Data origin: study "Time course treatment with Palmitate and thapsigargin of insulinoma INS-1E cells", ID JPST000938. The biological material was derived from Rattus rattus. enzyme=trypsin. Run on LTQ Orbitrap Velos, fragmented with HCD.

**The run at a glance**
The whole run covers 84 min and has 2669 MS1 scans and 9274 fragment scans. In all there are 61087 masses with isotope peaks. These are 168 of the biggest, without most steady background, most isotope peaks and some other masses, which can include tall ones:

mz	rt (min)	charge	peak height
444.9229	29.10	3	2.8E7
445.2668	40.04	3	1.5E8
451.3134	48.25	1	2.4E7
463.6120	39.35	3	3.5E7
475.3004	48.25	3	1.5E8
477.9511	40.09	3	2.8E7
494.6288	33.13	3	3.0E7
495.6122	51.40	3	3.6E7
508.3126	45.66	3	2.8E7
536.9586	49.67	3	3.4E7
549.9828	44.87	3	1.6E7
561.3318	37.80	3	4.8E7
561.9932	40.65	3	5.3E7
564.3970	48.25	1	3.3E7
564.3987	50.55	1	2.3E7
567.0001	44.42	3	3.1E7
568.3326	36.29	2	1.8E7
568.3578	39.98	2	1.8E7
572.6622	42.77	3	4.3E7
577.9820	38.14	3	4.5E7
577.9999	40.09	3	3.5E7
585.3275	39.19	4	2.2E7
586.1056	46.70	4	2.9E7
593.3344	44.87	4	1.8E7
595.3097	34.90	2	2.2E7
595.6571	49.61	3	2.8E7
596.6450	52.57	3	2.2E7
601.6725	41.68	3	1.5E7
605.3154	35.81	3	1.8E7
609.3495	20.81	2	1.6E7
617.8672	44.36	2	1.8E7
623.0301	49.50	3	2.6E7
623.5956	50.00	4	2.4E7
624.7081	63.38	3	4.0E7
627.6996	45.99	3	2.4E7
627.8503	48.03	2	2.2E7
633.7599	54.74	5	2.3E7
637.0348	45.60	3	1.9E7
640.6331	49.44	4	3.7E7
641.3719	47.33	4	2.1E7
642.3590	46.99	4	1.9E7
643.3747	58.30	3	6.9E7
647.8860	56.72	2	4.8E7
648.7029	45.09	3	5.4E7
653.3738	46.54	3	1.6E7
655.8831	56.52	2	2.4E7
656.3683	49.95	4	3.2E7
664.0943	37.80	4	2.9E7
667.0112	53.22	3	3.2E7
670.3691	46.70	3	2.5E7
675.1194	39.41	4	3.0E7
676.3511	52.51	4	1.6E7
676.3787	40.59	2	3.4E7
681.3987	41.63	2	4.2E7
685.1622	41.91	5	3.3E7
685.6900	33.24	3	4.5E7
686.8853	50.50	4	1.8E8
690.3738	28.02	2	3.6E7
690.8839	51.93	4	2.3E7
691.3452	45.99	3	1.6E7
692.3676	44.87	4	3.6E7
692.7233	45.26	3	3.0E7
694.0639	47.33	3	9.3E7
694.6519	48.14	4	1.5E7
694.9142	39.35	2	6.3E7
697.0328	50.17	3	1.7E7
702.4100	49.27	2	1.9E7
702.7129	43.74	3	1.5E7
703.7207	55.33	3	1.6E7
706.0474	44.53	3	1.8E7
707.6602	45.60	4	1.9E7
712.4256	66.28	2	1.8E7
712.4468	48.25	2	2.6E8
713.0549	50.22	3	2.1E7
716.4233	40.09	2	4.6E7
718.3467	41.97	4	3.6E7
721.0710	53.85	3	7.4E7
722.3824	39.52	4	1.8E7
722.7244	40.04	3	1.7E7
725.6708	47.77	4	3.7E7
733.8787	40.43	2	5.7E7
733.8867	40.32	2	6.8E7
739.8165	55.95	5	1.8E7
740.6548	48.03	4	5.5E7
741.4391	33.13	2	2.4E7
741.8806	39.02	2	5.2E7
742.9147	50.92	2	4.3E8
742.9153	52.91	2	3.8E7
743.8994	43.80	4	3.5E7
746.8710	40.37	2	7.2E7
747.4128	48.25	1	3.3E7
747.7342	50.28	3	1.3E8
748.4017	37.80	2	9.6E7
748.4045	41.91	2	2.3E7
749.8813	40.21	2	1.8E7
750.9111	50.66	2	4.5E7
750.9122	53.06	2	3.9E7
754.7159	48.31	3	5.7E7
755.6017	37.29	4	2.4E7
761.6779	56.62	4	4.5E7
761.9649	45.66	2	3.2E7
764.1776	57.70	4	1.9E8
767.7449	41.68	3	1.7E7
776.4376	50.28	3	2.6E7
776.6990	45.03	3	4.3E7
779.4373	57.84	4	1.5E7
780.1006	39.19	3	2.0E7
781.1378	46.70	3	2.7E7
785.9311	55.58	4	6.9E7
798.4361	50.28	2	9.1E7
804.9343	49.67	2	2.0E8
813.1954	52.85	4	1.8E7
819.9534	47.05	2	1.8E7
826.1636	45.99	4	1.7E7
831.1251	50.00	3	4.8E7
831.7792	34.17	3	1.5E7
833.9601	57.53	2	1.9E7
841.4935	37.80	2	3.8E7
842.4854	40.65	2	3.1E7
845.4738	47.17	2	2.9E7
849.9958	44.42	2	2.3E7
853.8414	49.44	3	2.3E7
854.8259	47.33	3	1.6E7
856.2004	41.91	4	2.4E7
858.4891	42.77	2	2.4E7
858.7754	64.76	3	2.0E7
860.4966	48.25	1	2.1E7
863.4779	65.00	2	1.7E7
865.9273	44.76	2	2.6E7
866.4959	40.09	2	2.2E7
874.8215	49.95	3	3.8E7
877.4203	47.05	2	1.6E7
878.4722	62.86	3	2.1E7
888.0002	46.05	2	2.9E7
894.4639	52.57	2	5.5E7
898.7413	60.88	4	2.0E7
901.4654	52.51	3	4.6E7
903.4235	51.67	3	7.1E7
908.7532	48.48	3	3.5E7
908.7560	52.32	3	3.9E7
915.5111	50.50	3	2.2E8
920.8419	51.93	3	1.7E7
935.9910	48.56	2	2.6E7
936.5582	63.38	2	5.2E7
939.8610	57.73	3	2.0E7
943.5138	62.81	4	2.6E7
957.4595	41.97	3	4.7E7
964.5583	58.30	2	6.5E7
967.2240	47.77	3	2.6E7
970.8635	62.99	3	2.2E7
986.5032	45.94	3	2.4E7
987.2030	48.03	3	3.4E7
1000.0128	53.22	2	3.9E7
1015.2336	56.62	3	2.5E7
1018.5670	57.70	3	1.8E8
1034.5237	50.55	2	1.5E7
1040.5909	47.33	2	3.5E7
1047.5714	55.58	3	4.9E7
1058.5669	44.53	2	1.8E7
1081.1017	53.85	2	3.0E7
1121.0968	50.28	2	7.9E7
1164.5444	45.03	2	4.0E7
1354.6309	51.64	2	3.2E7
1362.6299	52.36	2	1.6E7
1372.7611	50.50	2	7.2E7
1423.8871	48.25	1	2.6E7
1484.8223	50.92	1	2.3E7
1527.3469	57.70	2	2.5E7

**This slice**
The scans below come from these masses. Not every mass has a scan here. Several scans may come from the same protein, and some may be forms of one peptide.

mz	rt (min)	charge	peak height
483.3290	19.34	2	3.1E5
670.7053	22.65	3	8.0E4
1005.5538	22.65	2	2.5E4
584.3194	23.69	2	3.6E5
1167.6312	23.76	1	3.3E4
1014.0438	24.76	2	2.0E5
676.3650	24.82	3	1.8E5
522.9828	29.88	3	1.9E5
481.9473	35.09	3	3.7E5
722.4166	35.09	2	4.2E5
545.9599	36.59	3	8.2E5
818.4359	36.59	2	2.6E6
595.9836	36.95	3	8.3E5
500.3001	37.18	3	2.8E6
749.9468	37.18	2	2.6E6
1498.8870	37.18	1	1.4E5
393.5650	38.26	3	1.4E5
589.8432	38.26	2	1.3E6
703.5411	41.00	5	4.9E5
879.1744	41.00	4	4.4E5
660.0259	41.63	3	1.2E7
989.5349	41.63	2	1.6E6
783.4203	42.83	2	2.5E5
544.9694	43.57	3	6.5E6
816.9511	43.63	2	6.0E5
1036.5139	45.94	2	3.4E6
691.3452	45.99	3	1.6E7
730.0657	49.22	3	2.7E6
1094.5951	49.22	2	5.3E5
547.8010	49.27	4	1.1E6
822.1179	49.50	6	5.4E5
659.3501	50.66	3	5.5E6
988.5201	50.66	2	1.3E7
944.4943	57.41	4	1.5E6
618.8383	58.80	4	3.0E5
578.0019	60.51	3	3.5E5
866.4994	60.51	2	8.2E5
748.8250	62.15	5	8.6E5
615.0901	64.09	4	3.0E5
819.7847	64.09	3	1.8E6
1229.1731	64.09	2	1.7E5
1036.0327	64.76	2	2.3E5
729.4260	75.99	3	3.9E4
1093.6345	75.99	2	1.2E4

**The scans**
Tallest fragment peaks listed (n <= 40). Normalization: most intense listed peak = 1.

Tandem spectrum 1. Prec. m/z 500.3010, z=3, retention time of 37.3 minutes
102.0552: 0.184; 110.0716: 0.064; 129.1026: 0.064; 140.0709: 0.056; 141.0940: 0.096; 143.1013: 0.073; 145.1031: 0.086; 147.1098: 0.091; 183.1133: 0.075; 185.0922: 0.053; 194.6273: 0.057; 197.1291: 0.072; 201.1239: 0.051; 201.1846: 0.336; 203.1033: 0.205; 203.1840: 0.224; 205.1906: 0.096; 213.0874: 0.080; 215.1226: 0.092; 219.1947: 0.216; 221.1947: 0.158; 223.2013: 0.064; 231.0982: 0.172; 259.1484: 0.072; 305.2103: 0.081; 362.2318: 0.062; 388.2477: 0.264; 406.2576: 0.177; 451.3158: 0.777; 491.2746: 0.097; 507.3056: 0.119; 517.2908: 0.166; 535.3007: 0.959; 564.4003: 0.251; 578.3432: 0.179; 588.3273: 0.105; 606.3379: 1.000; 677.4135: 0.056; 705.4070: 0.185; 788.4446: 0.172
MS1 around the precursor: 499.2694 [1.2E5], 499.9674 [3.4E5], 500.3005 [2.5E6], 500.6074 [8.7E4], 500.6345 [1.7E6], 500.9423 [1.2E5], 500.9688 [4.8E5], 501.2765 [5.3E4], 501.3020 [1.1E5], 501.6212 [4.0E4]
Peak assignments:
102.0552	Imm-E
183.1133	internal-VT-H2O
201.1239	internal-VT
203.1033	internal-TE-CO
213.0874	internal-TE-H2O
231.0982	internal-TE
305.2103	tag ion
406.2576	b1
451.3158	y1
507.3056	a2
517.2908	b2-H2O
535.3007	b2
564.4003	y2
578.3432	a3
588.3273	b3-H2O
606.3379	b3
677.4135	a4
705.4070	b4
788.4446	b5-H2O
Proposed peptide: [+304.2054]-TEAVTEIK[+304.2054] [99%]
From: Nucleolar RNA helicase 2 (Ddx21, Q3B8Q1, Rattus norvegicus)

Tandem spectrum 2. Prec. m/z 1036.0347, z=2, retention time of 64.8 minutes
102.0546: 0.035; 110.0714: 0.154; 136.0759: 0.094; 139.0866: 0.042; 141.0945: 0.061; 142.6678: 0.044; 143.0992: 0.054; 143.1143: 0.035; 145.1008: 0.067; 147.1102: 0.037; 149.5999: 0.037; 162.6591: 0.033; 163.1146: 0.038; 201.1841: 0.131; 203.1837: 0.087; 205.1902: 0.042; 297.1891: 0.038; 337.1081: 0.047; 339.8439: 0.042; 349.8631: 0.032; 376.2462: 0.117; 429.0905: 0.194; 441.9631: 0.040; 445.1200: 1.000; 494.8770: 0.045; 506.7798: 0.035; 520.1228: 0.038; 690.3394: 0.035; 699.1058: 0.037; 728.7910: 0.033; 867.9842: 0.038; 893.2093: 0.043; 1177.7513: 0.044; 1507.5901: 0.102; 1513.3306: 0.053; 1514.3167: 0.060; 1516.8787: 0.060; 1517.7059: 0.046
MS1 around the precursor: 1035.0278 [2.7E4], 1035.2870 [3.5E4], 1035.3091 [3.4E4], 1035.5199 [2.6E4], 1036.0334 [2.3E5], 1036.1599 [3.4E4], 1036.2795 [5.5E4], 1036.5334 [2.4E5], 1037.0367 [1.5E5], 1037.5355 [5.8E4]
Peak assignments: nothing assigned
Proposed peptide: none found

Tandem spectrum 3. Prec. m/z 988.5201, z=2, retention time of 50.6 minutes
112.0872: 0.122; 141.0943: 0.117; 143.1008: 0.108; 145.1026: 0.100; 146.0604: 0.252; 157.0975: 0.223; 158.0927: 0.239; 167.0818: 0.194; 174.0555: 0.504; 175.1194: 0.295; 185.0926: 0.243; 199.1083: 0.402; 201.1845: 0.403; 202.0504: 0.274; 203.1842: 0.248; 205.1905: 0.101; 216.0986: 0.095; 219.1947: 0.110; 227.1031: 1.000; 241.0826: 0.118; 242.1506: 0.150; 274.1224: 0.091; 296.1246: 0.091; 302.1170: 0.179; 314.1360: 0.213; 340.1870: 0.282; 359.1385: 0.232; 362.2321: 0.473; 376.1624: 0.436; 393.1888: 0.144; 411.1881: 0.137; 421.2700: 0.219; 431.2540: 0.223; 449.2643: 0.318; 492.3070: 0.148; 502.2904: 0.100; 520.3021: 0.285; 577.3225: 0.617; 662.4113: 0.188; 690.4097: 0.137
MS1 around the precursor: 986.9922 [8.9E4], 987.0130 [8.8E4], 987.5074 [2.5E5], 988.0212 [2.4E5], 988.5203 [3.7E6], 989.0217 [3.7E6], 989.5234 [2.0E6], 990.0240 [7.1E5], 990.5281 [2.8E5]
Peak assignments:
112.0872	Imm-R-NH3
158.0927	y1-NH3
175.1194	y1
216.0986	internal-SAG
242.1506	internal-AGL
296.1246	internal-SPE-H2O
314.1360	internal-SPE
340.1870	internal-PEL
362.2321	b1
376.1624	y2-NH3
393.1888	y2
411.1881	internal-PSPE
421.2700	a2
431.2540	b2-H2O
449.2643	b2
492.3070	a3
502.2904	b3-H2O
520.3021	b3
577.3225	b4
662.4113	a5
690.4097	b5
Proposed peptide: [+304.2054]-GSAGLLPSPELQEW[+31.9898]R [90%]
From: 55 kDa erythrocyte membrane protein (Mpp1, Q6F6B2, Rattus norvegicus)

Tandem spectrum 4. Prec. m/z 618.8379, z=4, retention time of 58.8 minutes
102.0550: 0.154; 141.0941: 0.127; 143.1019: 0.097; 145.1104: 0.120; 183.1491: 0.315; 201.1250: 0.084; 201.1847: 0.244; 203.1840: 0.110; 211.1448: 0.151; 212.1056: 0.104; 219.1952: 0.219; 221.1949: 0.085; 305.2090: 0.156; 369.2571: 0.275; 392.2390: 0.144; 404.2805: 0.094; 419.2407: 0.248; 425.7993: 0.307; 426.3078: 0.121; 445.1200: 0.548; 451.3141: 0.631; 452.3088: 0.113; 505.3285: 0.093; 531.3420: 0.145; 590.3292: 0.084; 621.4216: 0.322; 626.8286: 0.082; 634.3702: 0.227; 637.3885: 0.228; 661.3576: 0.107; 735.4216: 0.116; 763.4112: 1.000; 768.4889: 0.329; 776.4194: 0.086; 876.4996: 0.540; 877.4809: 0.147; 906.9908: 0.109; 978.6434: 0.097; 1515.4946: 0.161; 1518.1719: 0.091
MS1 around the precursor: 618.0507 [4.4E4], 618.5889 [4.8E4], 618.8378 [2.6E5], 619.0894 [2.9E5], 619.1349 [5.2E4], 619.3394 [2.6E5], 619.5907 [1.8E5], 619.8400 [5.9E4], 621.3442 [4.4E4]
Peak assignments: nothing assigned
Proposed peptide: unassigned

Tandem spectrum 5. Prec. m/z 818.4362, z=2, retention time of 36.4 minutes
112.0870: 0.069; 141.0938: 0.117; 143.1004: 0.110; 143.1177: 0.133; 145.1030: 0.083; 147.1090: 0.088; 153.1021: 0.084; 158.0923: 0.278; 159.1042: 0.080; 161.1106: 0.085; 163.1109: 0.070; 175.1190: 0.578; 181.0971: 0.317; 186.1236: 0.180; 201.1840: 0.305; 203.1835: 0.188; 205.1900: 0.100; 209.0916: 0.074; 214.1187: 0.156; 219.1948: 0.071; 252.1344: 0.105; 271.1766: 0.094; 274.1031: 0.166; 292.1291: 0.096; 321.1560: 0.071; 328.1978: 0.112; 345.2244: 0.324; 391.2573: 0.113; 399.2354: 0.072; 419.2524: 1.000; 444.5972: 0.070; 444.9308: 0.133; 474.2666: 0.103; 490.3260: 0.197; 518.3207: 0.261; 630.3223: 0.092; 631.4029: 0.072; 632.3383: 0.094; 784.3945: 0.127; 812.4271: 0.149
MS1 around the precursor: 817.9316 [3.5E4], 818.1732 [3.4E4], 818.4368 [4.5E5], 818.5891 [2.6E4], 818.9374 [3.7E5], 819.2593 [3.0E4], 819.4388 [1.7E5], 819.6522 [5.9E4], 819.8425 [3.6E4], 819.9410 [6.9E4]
Peak assignments:
112.0870	Imm-R-NH3
158.0923	y1-NH3
175.1190	y1
271.1766	y2-NH3
274.1031	internal-SEG
328.1978	y3-NH3
345.2244	y3
391.2573	a1
419.2524	b1
474.2666	y4
490.3260	a2
518.3207	b2
631.4029	b3
632.3383	y6
812.4271	y8-CH4SO
Proposed peptide: [+304.2054]-NVIEPM[+15.9949]ASEGLR [99%]
From: Plasma membrane calcium-transporting ATPase 4 (Atp2b4, Q64542, Rattus norvegicus)

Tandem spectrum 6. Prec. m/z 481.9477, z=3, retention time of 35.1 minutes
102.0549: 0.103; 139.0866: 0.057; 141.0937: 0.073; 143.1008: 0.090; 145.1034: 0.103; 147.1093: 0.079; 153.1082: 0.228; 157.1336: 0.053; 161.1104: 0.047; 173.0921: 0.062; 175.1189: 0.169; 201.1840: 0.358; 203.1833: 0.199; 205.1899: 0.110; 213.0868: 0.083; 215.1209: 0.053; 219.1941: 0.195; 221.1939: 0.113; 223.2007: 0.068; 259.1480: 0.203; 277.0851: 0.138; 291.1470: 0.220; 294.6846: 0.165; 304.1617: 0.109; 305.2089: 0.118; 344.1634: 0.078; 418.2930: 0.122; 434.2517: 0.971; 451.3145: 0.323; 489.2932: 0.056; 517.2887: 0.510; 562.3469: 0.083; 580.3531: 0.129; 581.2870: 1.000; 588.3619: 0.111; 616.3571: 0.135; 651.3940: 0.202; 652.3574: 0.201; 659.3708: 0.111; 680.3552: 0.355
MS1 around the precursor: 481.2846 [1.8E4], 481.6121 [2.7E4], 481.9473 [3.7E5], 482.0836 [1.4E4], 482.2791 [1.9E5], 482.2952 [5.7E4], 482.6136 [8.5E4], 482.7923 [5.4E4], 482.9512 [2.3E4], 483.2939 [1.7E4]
Peak assignments:
102.0549	Imm-E
305.2089	tag ion
434.2517	b1
451.3145	y1
517.2887	b2-CH4SO
562.3469	y2-H2O
580.3531	y2
581.2870	b2
616.3571	b3-CH4SO
651.3940	y3
652.3574	a3
680.3552	b3
Proposed peptide: [+304.2054]-EM[+15.9949]VLAEK[+304.2054] [99%]
From: Dolichyl-diphosphooligosaccharide--protein glycosyltransferase subunit MAGT1 (rCG_38031, A6IV36, Rattus norvegicus)

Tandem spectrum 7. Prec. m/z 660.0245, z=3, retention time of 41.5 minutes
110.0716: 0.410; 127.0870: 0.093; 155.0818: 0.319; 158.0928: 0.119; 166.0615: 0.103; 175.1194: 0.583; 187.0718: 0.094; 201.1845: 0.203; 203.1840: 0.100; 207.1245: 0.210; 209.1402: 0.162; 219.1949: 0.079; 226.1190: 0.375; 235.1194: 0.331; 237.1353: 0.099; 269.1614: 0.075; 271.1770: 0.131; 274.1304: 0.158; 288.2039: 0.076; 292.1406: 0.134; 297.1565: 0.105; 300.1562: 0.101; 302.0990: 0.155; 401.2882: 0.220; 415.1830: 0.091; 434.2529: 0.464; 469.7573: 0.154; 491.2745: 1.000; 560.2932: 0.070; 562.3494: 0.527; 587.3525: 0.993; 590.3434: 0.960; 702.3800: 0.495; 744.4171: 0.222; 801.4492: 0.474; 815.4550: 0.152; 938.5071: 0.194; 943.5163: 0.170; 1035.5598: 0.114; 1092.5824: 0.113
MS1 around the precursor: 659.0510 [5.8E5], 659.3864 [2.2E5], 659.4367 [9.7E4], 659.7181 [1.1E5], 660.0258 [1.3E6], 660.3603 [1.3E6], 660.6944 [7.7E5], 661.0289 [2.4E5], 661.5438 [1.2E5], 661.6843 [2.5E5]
Peak assignments:
110.0716	Imm-H
127.0870	internal-PG-CO
155.0818	internal-PG
158.0928	y1-NH3
175.1194	y1
187.0718	internal-GE
207.1245	internal-PH-CO
209.1402	internal-HV-CO
226.1190	internal-PGA
235.1194	internal-PH
237.1353	internal-HV
271.1770	y2-NH3
288.2039	y2
292.1406	internal-GPH
297.1565	internal-PGAA
300.1562	internal-GEL
302.0990	internal-DGE
401.2882	y3
415.1830	internal-DGEL
434.2529	b1
469.7573	y8++
491.2745	b2
562.3494	a3
587.3525	y5
590.3434	b3
702.3800	y6
744.4171	b5
801.4492	y7
815.4550	b6
938.5071	y8
943.5163	b8
1035.5598	y9
1092.5824	y10
Proposed peptide: [+304.2054]-EGVPGAAGPHVDGELLR [99%]
From: GRIP1-associated protein 1 (Gripap1, Q9JHZ4, Rattus norvegicus)

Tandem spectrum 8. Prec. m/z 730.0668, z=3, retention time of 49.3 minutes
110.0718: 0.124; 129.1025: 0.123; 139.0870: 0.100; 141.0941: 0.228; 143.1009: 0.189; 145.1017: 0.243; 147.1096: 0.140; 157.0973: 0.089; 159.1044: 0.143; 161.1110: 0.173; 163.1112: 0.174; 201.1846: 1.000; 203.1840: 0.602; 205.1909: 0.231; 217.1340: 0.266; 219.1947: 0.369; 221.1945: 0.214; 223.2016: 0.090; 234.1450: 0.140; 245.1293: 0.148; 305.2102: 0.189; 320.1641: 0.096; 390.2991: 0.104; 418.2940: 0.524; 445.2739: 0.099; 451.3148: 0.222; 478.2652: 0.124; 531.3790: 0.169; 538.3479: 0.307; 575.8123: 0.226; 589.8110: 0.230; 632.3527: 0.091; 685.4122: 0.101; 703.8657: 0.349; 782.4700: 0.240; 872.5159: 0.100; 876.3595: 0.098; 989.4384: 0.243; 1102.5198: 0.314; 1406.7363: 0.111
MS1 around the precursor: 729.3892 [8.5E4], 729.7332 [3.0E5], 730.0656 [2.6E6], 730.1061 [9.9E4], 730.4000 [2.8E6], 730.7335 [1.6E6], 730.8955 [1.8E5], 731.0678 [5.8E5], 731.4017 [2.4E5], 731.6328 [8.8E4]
Peak assignments:
305.2102	tag ion
390.2991	a1
418.2940	b1
445.2739	b5++
451.3148	y1
531.3790	b2
538.3479	y2
589.8110	b7++
685.4122	y3
703.8657	b9++
782.4700	y4
872.5159	b5-NH3
1406.7363	b9
Proposed peptide: [+304.2054]-ILSRDEC[+57.0215]IDPFSK[+304.2054] [99%]
From: RNA polymerase II subunit A C-terminal domain phosphatase (Ctdp1, A0A0G2K0J7, Rattus norvegicus)

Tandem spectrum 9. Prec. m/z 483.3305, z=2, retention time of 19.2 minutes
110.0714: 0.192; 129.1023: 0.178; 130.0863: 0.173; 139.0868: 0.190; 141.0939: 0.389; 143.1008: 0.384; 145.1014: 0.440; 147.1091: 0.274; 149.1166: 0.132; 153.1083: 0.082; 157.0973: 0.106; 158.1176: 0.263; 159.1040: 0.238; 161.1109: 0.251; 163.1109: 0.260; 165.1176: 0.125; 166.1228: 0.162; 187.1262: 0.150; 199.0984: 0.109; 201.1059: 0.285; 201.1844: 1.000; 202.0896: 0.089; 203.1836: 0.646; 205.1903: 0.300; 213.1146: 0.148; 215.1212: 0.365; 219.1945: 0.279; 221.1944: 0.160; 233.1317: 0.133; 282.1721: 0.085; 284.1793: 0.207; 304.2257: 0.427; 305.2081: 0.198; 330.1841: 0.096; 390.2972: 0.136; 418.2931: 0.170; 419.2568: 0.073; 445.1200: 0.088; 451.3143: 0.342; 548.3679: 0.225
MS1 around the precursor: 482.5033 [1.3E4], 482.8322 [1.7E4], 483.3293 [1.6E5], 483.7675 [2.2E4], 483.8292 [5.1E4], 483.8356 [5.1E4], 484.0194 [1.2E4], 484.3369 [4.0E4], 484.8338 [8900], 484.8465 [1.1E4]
Peak assignments: nothing assigned
Proposed peptide: unassigned

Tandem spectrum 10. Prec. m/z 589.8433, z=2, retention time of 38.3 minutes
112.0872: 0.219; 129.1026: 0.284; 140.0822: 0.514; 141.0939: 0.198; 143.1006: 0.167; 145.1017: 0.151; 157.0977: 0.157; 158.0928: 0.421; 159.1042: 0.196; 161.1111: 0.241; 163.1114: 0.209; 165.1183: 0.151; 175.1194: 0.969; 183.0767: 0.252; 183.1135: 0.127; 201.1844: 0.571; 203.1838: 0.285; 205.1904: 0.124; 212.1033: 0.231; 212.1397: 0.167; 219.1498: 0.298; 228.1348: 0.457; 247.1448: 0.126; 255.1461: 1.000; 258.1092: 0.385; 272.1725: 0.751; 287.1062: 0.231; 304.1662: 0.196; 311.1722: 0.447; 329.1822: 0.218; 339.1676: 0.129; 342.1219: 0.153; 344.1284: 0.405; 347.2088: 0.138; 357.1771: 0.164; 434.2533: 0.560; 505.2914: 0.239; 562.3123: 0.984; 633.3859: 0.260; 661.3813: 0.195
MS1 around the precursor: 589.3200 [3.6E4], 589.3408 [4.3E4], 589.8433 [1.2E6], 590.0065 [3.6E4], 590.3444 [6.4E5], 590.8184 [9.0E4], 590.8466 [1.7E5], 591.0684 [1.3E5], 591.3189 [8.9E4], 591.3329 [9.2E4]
Peak assignments:
112.0872	Imm-R-NH3
129.1026	internal-GV-CO
157.0977	internal-GV
158.0928	y1-NH3
175.1194	y1
219.1498	internal-VF-CO
228.1348	internal-AGV
247.1448	internal-VF
255.1461	y2-NH3
272.1725	y2
304.1662	internal-GVF
434.2533	b1
505.2914	b2
562.3123	b3
633.3859	a4
661.3813	b4
Proposed peptide: [+304.2054]-EAGVFVPR [99%]
From: ATP-citrate synthase (Acly, P16638, Rattus norvegicus)

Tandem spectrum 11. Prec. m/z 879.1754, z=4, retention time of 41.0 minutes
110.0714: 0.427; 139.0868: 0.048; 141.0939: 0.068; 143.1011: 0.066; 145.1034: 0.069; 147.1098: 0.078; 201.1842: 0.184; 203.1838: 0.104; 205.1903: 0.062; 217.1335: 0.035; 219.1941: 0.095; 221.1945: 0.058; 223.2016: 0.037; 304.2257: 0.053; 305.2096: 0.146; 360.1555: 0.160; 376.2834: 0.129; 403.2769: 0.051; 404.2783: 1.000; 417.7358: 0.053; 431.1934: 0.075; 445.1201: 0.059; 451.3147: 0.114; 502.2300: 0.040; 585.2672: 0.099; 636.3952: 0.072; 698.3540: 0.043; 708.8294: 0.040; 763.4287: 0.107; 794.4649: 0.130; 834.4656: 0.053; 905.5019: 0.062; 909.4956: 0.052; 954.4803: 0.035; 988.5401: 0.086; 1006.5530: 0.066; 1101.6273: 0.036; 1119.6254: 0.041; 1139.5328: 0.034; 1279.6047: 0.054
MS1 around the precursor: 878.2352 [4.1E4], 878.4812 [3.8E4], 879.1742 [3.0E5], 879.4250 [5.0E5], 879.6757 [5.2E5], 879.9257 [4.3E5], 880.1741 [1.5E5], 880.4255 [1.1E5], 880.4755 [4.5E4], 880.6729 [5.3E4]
Peak assignments:
110.0714	Imm-H
305.2096	tag ion
360.1555	internal-PFD
376.2834	a1
404.2783	b1
431.1934	internal-PFDA
451.3147	y1
502.2300	internal-PFDAA
636.3952	y3
763.4287	b4
794.4649	y5
834.4656	b5
905.5019	b6
909.4956	y6
988.5401	b7-H2O
1006.5530	b7
1101.6273	b8-H2O
1119.6254	b8
1139.5328	y8
1279.6047	y10-CH4SO
Proposed peptide: [+304.2054]-VPFDAATLHTSTAM[+15.9949]AAQHGM[+15.9949]DDDGTGQK[+304.2054] [90%]
From: Gelsolin (Gsn, Q68FP1, Rattus norvegicus)

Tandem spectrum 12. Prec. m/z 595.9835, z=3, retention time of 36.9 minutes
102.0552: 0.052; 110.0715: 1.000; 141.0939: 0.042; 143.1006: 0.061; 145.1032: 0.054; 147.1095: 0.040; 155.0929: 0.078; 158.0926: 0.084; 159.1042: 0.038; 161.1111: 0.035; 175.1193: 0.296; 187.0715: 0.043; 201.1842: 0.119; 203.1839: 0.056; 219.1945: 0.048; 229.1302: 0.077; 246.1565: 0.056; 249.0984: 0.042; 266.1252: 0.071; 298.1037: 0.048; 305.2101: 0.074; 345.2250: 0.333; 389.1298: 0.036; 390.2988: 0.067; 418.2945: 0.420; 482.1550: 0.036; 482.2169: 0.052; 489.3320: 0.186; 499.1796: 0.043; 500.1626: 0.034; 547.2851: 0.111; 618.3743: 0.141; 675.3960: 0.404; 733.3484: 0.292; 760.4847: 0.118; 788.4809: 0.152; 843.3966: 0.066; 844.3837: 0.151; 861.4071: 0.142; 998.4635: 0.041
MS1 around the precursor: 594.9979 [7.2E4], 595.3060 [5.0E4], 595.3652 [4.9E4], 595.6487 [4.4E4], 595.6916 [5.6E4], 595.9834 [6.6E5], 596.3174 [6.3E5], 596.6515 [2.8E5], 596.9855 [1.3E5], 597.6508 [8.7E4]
Peak assignments:
102.0552	Imm-E
110.0715	Imm-H
158.0926	y1-NH3
175.1193	y1
187.0715	internal-EG
229.1302	y2-NH3
246.1565	y2
266.1252	internal-HQ
305.2101	tag ion
345.2250	y3
389.1298	internal-GESD
390.2988	a1
418.2945	b1
489.3320	b2
547.2851	y5
618.3743	b3
675.3960	b4
733.3484	y7
760.4847	a5
788.4809	b5
843.3966	y8-H2O
844.3837	y8-NH3
861.4071	y8
998.4635	y9
Proposed peptide: [+304.2054]-LAEGLHQGESDVAR [99%]
From: MMS19 nucleotide excision repair protein (Mms19, M0R6T4, Rattus norvegicus)

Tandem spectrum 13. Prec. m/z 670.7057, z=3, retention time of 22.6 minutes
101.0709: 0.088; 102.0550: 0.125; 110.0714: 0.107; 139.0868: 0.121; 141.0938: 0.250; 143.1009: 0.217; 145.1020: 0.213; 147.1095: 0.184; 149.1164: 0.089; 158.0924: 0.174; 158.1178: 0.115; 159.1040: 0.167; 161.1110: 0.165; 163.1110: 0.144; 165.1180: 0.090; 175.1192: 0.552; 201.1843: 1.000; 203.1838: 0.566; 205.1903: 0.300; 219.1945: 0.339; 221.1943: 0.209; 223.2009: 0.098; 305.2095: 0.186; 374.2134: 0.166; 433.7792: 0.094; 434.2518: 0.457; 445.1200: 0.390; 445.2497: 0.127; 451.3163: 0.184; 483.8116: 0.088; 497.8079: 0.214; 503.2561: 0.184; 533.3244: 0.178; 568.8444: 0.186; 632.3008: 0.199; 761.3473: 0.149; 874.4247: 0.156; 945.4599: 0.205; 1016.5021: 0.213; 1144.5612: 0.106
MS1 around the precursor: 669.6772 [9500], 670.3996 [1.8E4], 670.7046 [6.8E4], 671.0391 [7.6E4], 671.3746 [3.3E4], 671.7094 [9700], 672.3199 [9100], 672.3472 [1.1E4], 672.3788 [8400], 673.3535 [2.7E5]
Peak assignments:
101.0709	Imm-Q
102.0550	Imm-E
158.0924	y1-NH3
175.1192	y1
305.2095	tag ion
374.2134	y3
433.7792	b2++
434.2518	b1
497.8079	b3++
503.2561	y4
533.3244	b4++
568.8444	b5++
632.3008	y5
761.3473	y6
874.4247	y7
945.4599	y8
1016.5021	y9
1144.5612	y10
Proposed peptide: [+304.2054]-EK[+304.2054]QAALEEEQAR [99%]
From: Phosphatidylinositol-binding clathrin assembly protein (Picalm, O55012, Rattus norvegicus)

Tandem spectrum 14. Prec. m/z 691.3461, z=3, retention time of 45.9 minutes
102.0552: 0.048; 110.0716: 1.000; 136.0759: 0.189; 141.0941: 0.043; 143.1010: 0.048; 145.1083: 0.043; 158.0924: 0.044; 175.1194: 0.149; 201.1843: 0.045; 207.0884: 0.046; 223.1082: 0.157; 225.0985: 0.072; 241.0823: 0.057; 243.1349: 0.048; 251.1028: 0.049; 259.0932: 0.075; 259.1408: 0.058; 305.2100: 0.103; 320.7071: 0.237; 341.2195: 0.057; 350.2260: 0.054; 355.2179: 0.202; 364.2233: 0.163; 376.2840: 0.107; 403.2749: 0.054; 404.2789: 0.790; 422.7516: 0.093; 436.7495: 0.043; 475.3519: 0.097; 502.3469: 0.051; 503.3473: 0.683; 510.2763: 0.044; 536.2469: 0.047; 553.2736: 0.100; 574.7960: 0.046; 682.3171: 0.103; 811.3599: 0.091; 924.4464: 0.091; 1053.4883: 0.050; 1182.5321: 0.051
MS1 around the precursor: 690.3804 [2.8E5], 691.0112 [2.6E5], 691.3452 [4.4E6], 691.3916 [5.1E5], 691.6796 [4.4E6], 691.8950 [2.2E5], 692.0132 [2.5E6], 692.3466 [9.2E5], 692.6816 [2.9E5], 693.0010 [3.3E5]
Peak assignments:
102.0552	Imm-E
110.0716	Imm-H
136.0759	Imm-Y
158.0924	y1-NH3
175.1194	y1
207.0884	internal-HS-H2O
223.1082	internal-SY-CO
225.0985	internal-HS
241.0823	internal-EE-H2O
243.1349	internal-EL
251.1028	internal-SY
259.0932	internal-EE
259.1408	y2-NH3
305.2100	tag ion
320.7071	b3++
355.2179	b4-H2O++
364.2233	b4++
376.2840	a1
404.2789	b1
436.7495	b5-H2O++
475.3519	a2
503.3473	b2
510.2763	b6++
536.2469	y4-NH3
553.2736	y4
574.7960	b7++
682.3171	y5
811.3599	y6
924.4464	y7
1053.4883	y8
1182.5321	y9
Proposed peptide: [+304.2054]-VVHSYEELEENYTR [99%]
From: Pyruvate carboxylase, mitochondrial (Pc, P52873, Rattus norvegicus)

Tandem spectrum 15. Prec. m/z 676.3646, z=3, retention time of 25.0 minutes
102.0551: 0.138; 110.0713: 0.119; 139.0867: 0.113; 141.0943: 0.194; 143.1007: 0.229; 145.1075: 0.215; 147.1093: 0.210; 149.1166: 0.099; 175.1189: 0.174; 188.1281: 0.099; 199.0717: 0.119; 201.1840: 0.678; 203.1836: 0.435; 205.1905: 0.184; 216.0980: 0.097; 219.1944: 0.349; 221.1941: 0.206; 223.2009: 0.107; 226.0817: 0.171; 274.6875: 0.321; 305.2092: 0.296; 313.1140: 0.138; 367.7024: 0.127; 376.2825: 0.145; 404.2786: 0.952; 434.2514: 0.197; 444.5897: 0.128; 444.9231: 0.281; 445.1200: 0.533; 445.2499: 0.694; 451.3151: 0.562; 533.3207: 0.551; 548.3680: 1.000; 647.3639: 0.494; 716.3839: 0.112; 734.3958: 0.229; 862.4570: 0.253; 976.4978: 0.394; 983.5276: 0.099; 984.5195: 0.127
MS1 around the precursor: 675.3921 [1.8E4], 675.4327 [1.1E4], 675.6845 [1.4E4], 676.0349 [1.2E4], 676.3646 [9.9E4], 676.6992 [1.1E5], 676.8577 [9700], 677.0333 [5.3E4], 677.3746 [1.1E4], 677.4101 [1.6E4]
Peak assignments:
102.0551	Imm-E
216.0980	internal-SQ
274.6875	y2++
305.2092	tag ion
376.2825	a1
404.2786	b1
451.3151	y1
533.3207	b2
548.3680	y2
647.3639	b3
716.3839	b4-H2O
734.3958	b4
862.4570	b5
976.4978	b6
Proposed peptide: [+304.2054]-VENSQNLSSSEPK[+304.2054] [99%]
From: Ral GTPase-activating protein subunit alpha-2 (Ralgapa2, P86411, Rattus norvegicus)

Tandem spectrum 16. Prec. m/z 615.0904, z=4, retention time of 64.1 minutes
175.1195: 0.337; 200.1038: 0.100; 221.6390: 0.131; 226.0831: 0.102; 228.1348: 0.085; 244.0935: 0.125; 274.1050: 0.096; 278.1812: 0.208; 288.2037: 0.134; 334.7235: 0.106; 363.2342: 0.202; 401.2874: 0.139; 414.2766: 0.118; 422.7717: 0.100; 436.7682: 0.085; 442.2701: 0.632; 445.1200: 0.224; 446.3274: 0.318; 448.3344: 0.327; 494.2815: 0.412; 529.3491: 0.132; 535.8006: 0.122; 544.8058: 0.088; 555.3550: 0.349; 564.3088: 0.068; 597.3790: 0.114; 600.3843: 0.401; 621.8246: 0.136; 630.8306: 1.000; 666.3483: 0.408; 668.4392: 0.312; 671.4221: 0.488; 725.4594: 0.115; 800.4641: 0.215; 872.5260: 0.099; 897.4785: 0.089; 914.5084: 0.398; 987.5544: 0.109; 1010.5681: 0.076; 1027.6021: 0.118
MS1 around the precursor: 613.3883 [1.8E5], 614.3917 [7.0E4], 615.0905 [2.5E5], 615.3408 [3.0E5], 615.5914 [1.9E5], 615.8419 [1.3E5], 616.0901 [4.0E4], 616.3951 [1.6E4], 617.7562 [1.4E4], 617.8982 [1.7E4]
Peak assignments:
175.1195	y1
200.1038	internal-AQ
221.6390	b1++
226.0831	internal-NE-H2O
228.1348	internal-LN
244.0935	internal-NE
274.1050	internal-DTG
278.1812	b2++
288.2037	y2
334.7235	b3++
363.2342	b4++
401.2874	y3
414.2766	a1
436.7682	b5++
442.2701	b1
494.2815	b6++
529.3491	y4
535.8006	b7-H2O++
544.8058	b7++
555.3550	b2
564.3088	b8-H2O++
600.3843	y5
621.8246	b9-H2O++
630.8306	b9++
666.3483	b10++
668.4392	b3
671.4221	y6
725.4594	b4
800.4641	y7
872.5260	b5
897.4785	y8-NH3
914.5084	y8
987.5544	b6
1010.5681	y9-NH3
1027.6021	y9
Proposed peptide: [+304.2054]-HILGFDTGDAVLNEAAQILR [99%]
From: RNA transcription, translation and transport factor protein (Rtraf, Q6QI16, Rattus norvegicus)

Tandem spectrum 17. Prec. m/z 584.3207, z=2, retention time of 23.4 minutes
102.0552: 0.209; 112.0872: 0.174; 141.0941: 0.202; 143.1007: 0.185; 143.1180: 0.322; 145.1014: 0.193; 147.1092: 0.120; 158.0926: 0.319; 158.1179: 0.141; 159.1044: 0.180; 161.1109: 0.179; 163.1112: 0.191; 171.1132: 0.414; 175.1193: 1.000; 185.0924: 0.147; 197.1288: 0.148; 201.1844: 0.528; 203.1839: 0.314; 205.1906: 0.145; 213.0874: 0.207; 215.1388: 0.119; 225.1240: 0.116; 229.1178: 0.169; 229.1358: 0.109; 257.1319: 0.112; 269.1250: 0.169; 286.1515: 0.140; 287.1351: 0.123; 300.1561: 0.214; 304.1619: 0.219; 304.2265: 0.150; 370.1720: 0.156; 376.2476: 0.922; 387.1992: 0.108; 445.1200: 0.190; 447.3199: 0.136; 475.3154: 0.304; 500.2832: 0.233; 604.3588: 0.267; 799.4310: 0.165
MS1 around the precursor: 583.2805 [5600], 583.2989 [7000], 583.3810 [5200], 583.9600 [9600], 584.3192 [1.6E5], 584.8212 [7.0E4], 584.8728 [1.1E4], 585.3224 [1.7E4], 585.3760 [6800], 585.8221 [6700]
Peak assignments:
102.0552	Imm-E
112.0872	Imm-R-NH3
158.0926	y1-NH3
175.1193	y1
286.1515	y2-H2O
287.1351	y2-NH3
304.1619	y2
376.2476	b1
387.1992	y3-CH4SO
447.3199	a2
475.3154	b2
500.2832	y4-CH4SO
604.3588	b3
Proposed peptide: [+304.2054]-AVELM[+15.9949]ER [99%]
From: Cytoskeleton-associated protein 5 (Ckap5, A0A8I6ALB1, Rattus norvegicus)

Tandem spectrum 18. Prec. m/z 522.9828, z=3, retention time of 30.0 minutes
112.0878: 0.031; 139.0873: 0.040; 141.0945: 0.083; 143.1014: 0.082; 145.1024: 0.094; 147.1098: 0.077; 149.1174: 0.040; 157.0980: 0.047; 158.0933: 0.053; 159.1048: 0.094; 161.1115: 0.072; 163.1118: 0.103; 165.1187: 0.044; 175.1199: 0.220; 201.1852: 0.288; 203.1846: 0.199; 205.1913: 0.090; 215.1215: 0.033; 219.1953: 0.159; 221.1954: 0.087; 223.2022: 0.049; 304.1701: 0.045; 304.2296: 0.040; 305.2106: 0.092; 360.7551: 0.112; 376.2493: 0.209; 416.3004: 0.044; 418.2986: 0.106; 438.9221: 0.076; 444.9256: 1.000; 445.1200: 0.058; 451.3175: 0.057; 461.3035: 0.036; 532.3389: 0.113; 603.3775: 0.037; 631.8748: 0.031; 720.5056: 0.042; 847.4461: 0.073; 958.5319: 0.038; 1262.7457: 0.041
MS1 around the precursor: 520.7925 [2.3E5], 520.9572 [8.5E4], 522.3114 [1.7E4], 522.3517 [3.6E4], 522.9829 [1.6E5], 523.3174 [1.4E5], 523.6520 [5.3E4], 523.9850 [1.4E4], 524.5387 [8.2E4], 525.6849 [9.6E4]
Peak assignments:
112.0878	Imm-R-NH3
158.0933	y1-NH3
175.1199	y1
305.2106	tag ion
360.7551	y3++
418.2986	b1
532.3389	b2
603.3775	b3
720.5056	y3
847.4461	b5
Proposed peptide: [+304.2054]-LNAEDIK[+304.2054]R [99%]
From: ATP-citrate synthase (Acly, P16638, Rattus norvegicus)

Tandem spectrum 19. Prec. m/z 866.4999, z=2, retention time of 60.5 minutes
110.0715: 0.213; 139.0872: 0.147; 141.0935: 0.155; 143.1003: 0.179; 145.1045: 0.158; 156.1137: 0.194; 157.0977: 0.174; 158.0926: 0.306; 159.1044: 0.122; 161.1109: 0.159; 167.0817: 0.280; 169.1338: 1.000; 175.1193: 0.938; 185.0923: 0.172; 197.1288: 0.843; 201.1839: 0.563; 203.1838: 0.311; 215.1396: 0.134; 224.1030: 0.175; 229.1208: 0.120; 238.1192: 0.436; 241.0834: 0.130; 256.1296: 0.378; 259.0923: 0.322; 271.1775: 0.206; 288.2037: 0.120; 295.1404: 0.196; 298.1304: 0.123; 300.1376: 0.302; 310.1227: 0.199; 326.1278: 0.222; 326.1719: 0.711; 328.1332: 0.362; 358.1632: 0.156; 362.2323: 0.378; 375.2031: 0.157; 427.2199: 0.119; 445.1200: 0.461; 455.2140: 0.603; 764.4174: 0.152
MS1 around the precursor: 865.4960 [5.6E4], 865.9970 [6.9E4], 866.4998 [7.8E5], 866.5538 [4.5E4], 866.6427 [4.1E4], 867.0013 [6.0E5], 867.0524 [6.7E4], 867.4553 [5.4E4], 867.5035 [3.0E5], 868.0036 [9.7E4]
Peak assignments:
158.0926	y1-NH3
175.1193	y1
271.1775	y2-NH3
288.2037	y2
362.2323	b1
764.4174	b5
Proposed peptide: [+304.2054]-GPSAFIPVEEILR [90%]
From: RCG31441 (Sesn2, A0A8I5Y865, Rattus norvegicus)

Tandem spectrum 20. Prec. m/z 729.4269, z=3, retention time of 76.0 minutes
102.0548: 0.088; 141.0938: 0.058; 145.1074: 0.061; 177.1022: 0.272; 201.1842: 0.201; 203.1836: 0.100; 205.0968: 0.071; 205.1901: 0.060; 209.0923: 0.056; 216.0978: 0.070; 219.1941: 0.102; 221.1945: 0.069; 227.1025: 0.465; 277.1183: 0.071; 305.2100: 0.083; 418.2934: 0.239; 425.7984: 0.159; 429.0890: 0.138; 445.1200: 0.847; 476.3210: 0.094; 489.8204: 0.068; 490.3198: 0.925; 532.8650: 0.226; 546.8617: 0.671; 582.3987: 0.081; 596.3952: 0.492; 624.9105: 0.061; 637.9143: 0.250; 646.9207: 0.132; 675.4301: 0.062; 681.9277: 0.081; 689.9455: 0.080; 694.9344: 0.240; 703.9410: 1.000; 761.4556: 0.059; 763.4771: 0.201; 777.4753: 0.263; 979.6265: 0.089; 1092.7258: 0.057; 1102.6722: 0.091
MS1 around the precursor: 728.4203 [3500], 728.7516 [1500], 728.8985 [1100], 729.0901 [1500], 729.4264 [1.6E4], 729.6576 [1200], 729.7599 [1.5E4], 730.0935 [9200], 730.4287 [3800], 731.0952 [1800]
Peak assignments:
102.0548	Imm-E
177.1022	internal-GF-CO
205.0968	internal-GF
216.0978	internal-TN
227.1025	y2-H2O
277.1183	internal-FE
305.2100	tag ion
418.2934	b1
425.7984	b2++
490.3198	b3++
546.8617	b4++
596.3952	b5++
637.9143	b6-H2O++
646.9207	b6++
675.4301	internal-K[+304.2054]EI
694.9344	b7-H2O++
703.9410	b7++
777.4753	b8++
979.6265	b3
1092.7258	b4
Proposed peptide: [+304.2054]-LK[+304.2054]EIVTNFLAGFEP [99%]
From: ATP synthase F(1) complex subunit alpha, mitochondrial (Atp5f1a, P15999, Rattus norvegicus)

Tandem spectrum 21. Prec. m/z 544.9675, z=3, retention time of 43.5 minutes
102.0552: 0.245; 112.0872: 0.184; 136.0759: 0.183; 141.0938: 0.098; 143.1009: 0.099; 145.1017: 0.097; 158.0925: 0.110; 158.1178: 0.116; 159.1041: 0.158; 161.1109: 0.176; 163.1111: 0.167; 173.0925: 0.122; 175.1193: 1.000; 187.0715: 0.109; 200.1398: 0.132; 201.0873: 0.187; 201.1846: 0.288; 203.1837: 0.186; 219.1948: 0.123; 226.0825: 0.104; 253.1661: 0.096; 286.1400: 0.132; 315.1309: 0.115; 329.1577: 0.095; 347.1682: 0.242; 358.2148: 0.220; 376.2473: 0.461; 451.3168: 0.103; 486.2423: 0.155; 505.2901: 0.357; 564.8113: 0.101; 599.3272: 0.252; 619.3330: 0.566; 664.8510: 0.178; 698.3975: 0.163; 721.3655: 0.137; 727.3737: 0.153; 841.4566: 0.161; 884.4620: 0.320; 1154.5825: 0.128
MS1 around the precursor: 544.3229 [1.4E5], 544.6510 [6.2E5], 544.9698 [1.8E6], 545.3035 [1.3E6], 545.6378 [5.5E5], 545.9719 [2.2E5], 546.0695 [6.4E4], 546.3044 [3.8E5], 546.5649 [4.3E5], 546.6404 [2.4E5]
Peak assignments:
102.0552	Imm-E
112.0872	Imm-R-NH3
158.0925	y1-NH3
175.1193	y1
187.0715	internal-GE
286.1400	internal-GEV
329.1577	y3-H2O
347.1682	y3
358.2148	y6++
376.2473	b1
486.2423	y4-NH3
505.2901	b2
564.8113	y10++
599.3272	y5-NH3
619.3330	b3
698.3975	y6-NH3
884.4620	y8-NH3
Proposed peptide: [+304.2054]-AENLGEVLRGDR [99%]
From: Transmembrane 9 superfamily member 4 (Tm9sf4, Q4KLL4, Rattus norvegicus)

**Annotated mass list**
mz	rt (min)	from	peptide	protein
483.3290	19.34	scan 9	no label	-
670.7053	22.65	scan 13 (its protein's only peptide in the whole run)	[+304.2054]-EK[+304.2054]QAALEEEQAR	Picalm (rests on one peptide)
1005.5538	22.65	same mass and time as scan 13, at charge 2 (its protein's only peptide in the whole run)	[+304.2054]-EK[+304.2054]QAALEEEQAR	Picalm (rests on one peptide)
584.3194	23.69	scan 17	[+304.2054]-AVELM[+15.9949]ER	Ckap5
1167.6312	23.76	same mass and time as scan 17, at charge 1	[+304.2054]-AVELM[+15.9949]ER	Ckap5
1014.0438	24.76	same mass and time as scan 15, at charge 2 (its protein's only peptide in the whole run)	[+304.2054]-VENSQNLSSSEPK[+304.2054]	Ralgapa2 (rests on one peptide)
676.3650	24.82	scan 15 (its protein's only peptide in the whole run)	[+304.2054]-VENSQNLSSSEPK[+304.2054]	Ralgapa2 (rests on one peptide)
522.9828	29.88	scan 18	[+304.2054]-LNAEDIK[+304.2054]R	Acly
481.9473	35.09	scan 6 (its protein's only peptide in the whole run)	[+304.2054]-EM[+15.9949]VLAEK[+304.2054]	Dolichyl-diphosphooligosaccharide--protein glycosyltransferase subunit MAGT1 (A6IV36) (rests on one peptide)
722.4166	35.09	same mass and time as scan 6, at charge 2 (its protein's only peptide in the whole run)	[+304.2054]-EM[+15.9949]VLAEK[+304.2054]	Dolichyl-diphosphooligosaccharide--protein glycosyltransferase subunit MAGT1 (A6IV36) (rests on one peptide)
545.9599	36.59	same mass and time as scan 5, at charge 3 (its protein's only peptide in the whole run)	[+304.2054]-NVIEPM[+15.9949]ASEGLR	Atp2b4 (rests on one peptide)
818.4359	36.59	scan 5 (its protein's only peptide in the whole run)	[+304.2054]-NVIEPM[+15.9949]ASEGLR	Atp2b4 (rests on one peptide)
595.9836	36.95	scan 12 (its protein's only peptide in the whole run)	[+304.2054]-LAEGLHQGESDVAR	Mms19 (rests on one peptide)
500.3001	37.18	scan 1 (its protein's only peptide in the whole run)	[+304.2054]-TEAVTEIK[+304.2054]	Ddx21 (rests on one peptide)
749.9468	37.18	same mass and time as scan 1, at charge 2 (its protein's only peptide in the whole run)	[+304.2054]-TEAVTEIK[+304.2054]	Ddx21 (rests on one peptide)
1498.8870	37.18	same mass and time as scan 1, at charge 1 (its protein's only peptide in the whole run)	[+304.2054]-TEAVTEIK[+304.2054]	Ddx21 (rests on one peptide)
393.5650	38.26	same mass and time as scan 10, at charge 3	[+304.2054]-EAGVFVPR	Acly
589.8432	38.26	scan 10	[+304.2054]-EAGVFVPR	Acly
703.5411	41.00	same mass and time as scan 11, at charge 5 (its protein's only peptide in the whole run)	[+304.2054]-VPFDAATLHTSTAM[+15.9949]AAQHGM[+15.9949]DDDGTGQK[+304.2054]	Gsn (rests on one peptide)
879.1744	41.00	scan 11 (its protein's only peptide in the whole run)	[+304.2054]-VPFDAATLHTSTAM[+15.9949]AAQHGM[+15.9949]DDDGTGQK[+304.2054]	Gsn (rests on one peptide)
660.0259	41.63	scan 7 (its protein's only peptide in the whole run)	[+304.2054]-EGVPGAAGPHVDGELLR	Gripap1 (rests on one peptide)
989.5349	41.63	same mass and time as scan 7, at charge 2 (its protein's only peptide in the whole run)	[+304.2054]-EGVPGAAGPHVDGELLR	Gripap1 (rests on one peptide)
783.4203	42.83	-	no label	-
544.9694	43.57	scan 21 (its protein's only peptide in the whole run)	[+304.2054]-AENLGEVLRGDR	Tm9sf4 (rests on one peptide)
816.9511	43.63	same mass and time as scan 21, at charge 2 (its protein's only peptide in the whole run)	[+304.2054]-AENLGEVLRGDR	Tm9sf4 (rests on one peptide)
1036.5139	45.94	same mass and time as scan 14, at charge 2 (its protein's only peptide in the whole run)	[+304.2054]-VVHSYEELEENYTR	Pc (rests on one peptide)
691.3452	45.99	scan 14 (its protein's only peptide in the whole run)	[+304.2054]-VVHSYEELEENYTR	Pc (rests on one peptide)
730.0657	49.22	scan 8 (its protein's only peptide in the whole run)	[+304.2054]-ILSRDEC[+57.0215]IDPFSK[+304.2054]	Ctdp1 (rests on one peptide)
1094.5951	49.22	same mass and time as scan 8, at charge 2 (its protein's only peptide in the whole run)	[+304.2054]-ILSRDEC[+57.0215]IDPFSK[+304.2054]	Ctdp1 (rests on one peptide)
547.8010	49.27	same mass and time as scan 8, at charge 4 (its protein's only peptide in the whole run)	[+304.2054]-ILSRDEC[+57.0215]IDPFSK[+304.2054]	Ctdp1 (rests on one peptide)
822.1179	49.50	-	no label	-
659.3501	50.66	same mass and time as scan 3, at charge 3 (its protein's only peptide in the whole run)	[+304.2054]-GSAGLLPSPELQEW[+31.9898]R	Mpp1 (rests on one peptide)
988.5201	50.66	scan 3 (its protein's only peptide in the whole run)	[+304.2054]-GSAGLLPSPELQEW[+31.9898]R	Mpp1 (rests on one peptide)
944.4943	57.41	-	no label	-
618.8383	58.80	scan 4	no label	-
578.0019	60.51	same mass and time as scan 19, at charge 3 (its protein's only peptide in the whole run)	[+304.2054]-GPSAFIPVEEILR	Sesn2 (rests on one peptide)
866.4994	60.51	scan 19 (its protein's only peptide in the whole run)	[+304.2054]-GPSAFIPVEEILR	Sesn2 (rests on one peptide)
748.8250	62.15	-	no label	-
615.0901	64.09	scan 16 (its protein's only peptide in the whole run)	[+304.2054]-HILGFDTGDAVLNEAAQILR	Rtraf (rests on one peptide)
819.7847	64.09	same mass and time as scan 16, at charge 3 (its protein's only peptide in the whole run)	[+304.2054]-HILGFDTGDAVLNEAAQILR	Rtraf (rests on one peptide)
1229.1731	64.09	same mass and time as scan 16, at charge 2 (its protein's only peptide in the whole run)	[+304.2054]-HILGFDTGDAVLNEAAQILR	Rtraf (rests on one peptide)
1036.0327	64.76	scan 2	no label	-
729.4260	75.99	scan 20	[+304.2054]-LK[+304.2054]EIVTNFLAGFEP	Atp5f1a
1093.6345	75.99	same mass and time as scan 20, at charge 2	[+304.2054]-LK[+304.2054]EIVTNFLAGFEP	Atp5f1a

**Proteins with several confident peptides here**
- Scans 10 and 18: 2 peptides of ATP-citrate synthase (Acly, P16638, Rattus norvegicus). These scans cover residues 160-167 and 780-787 of its 1100 residues.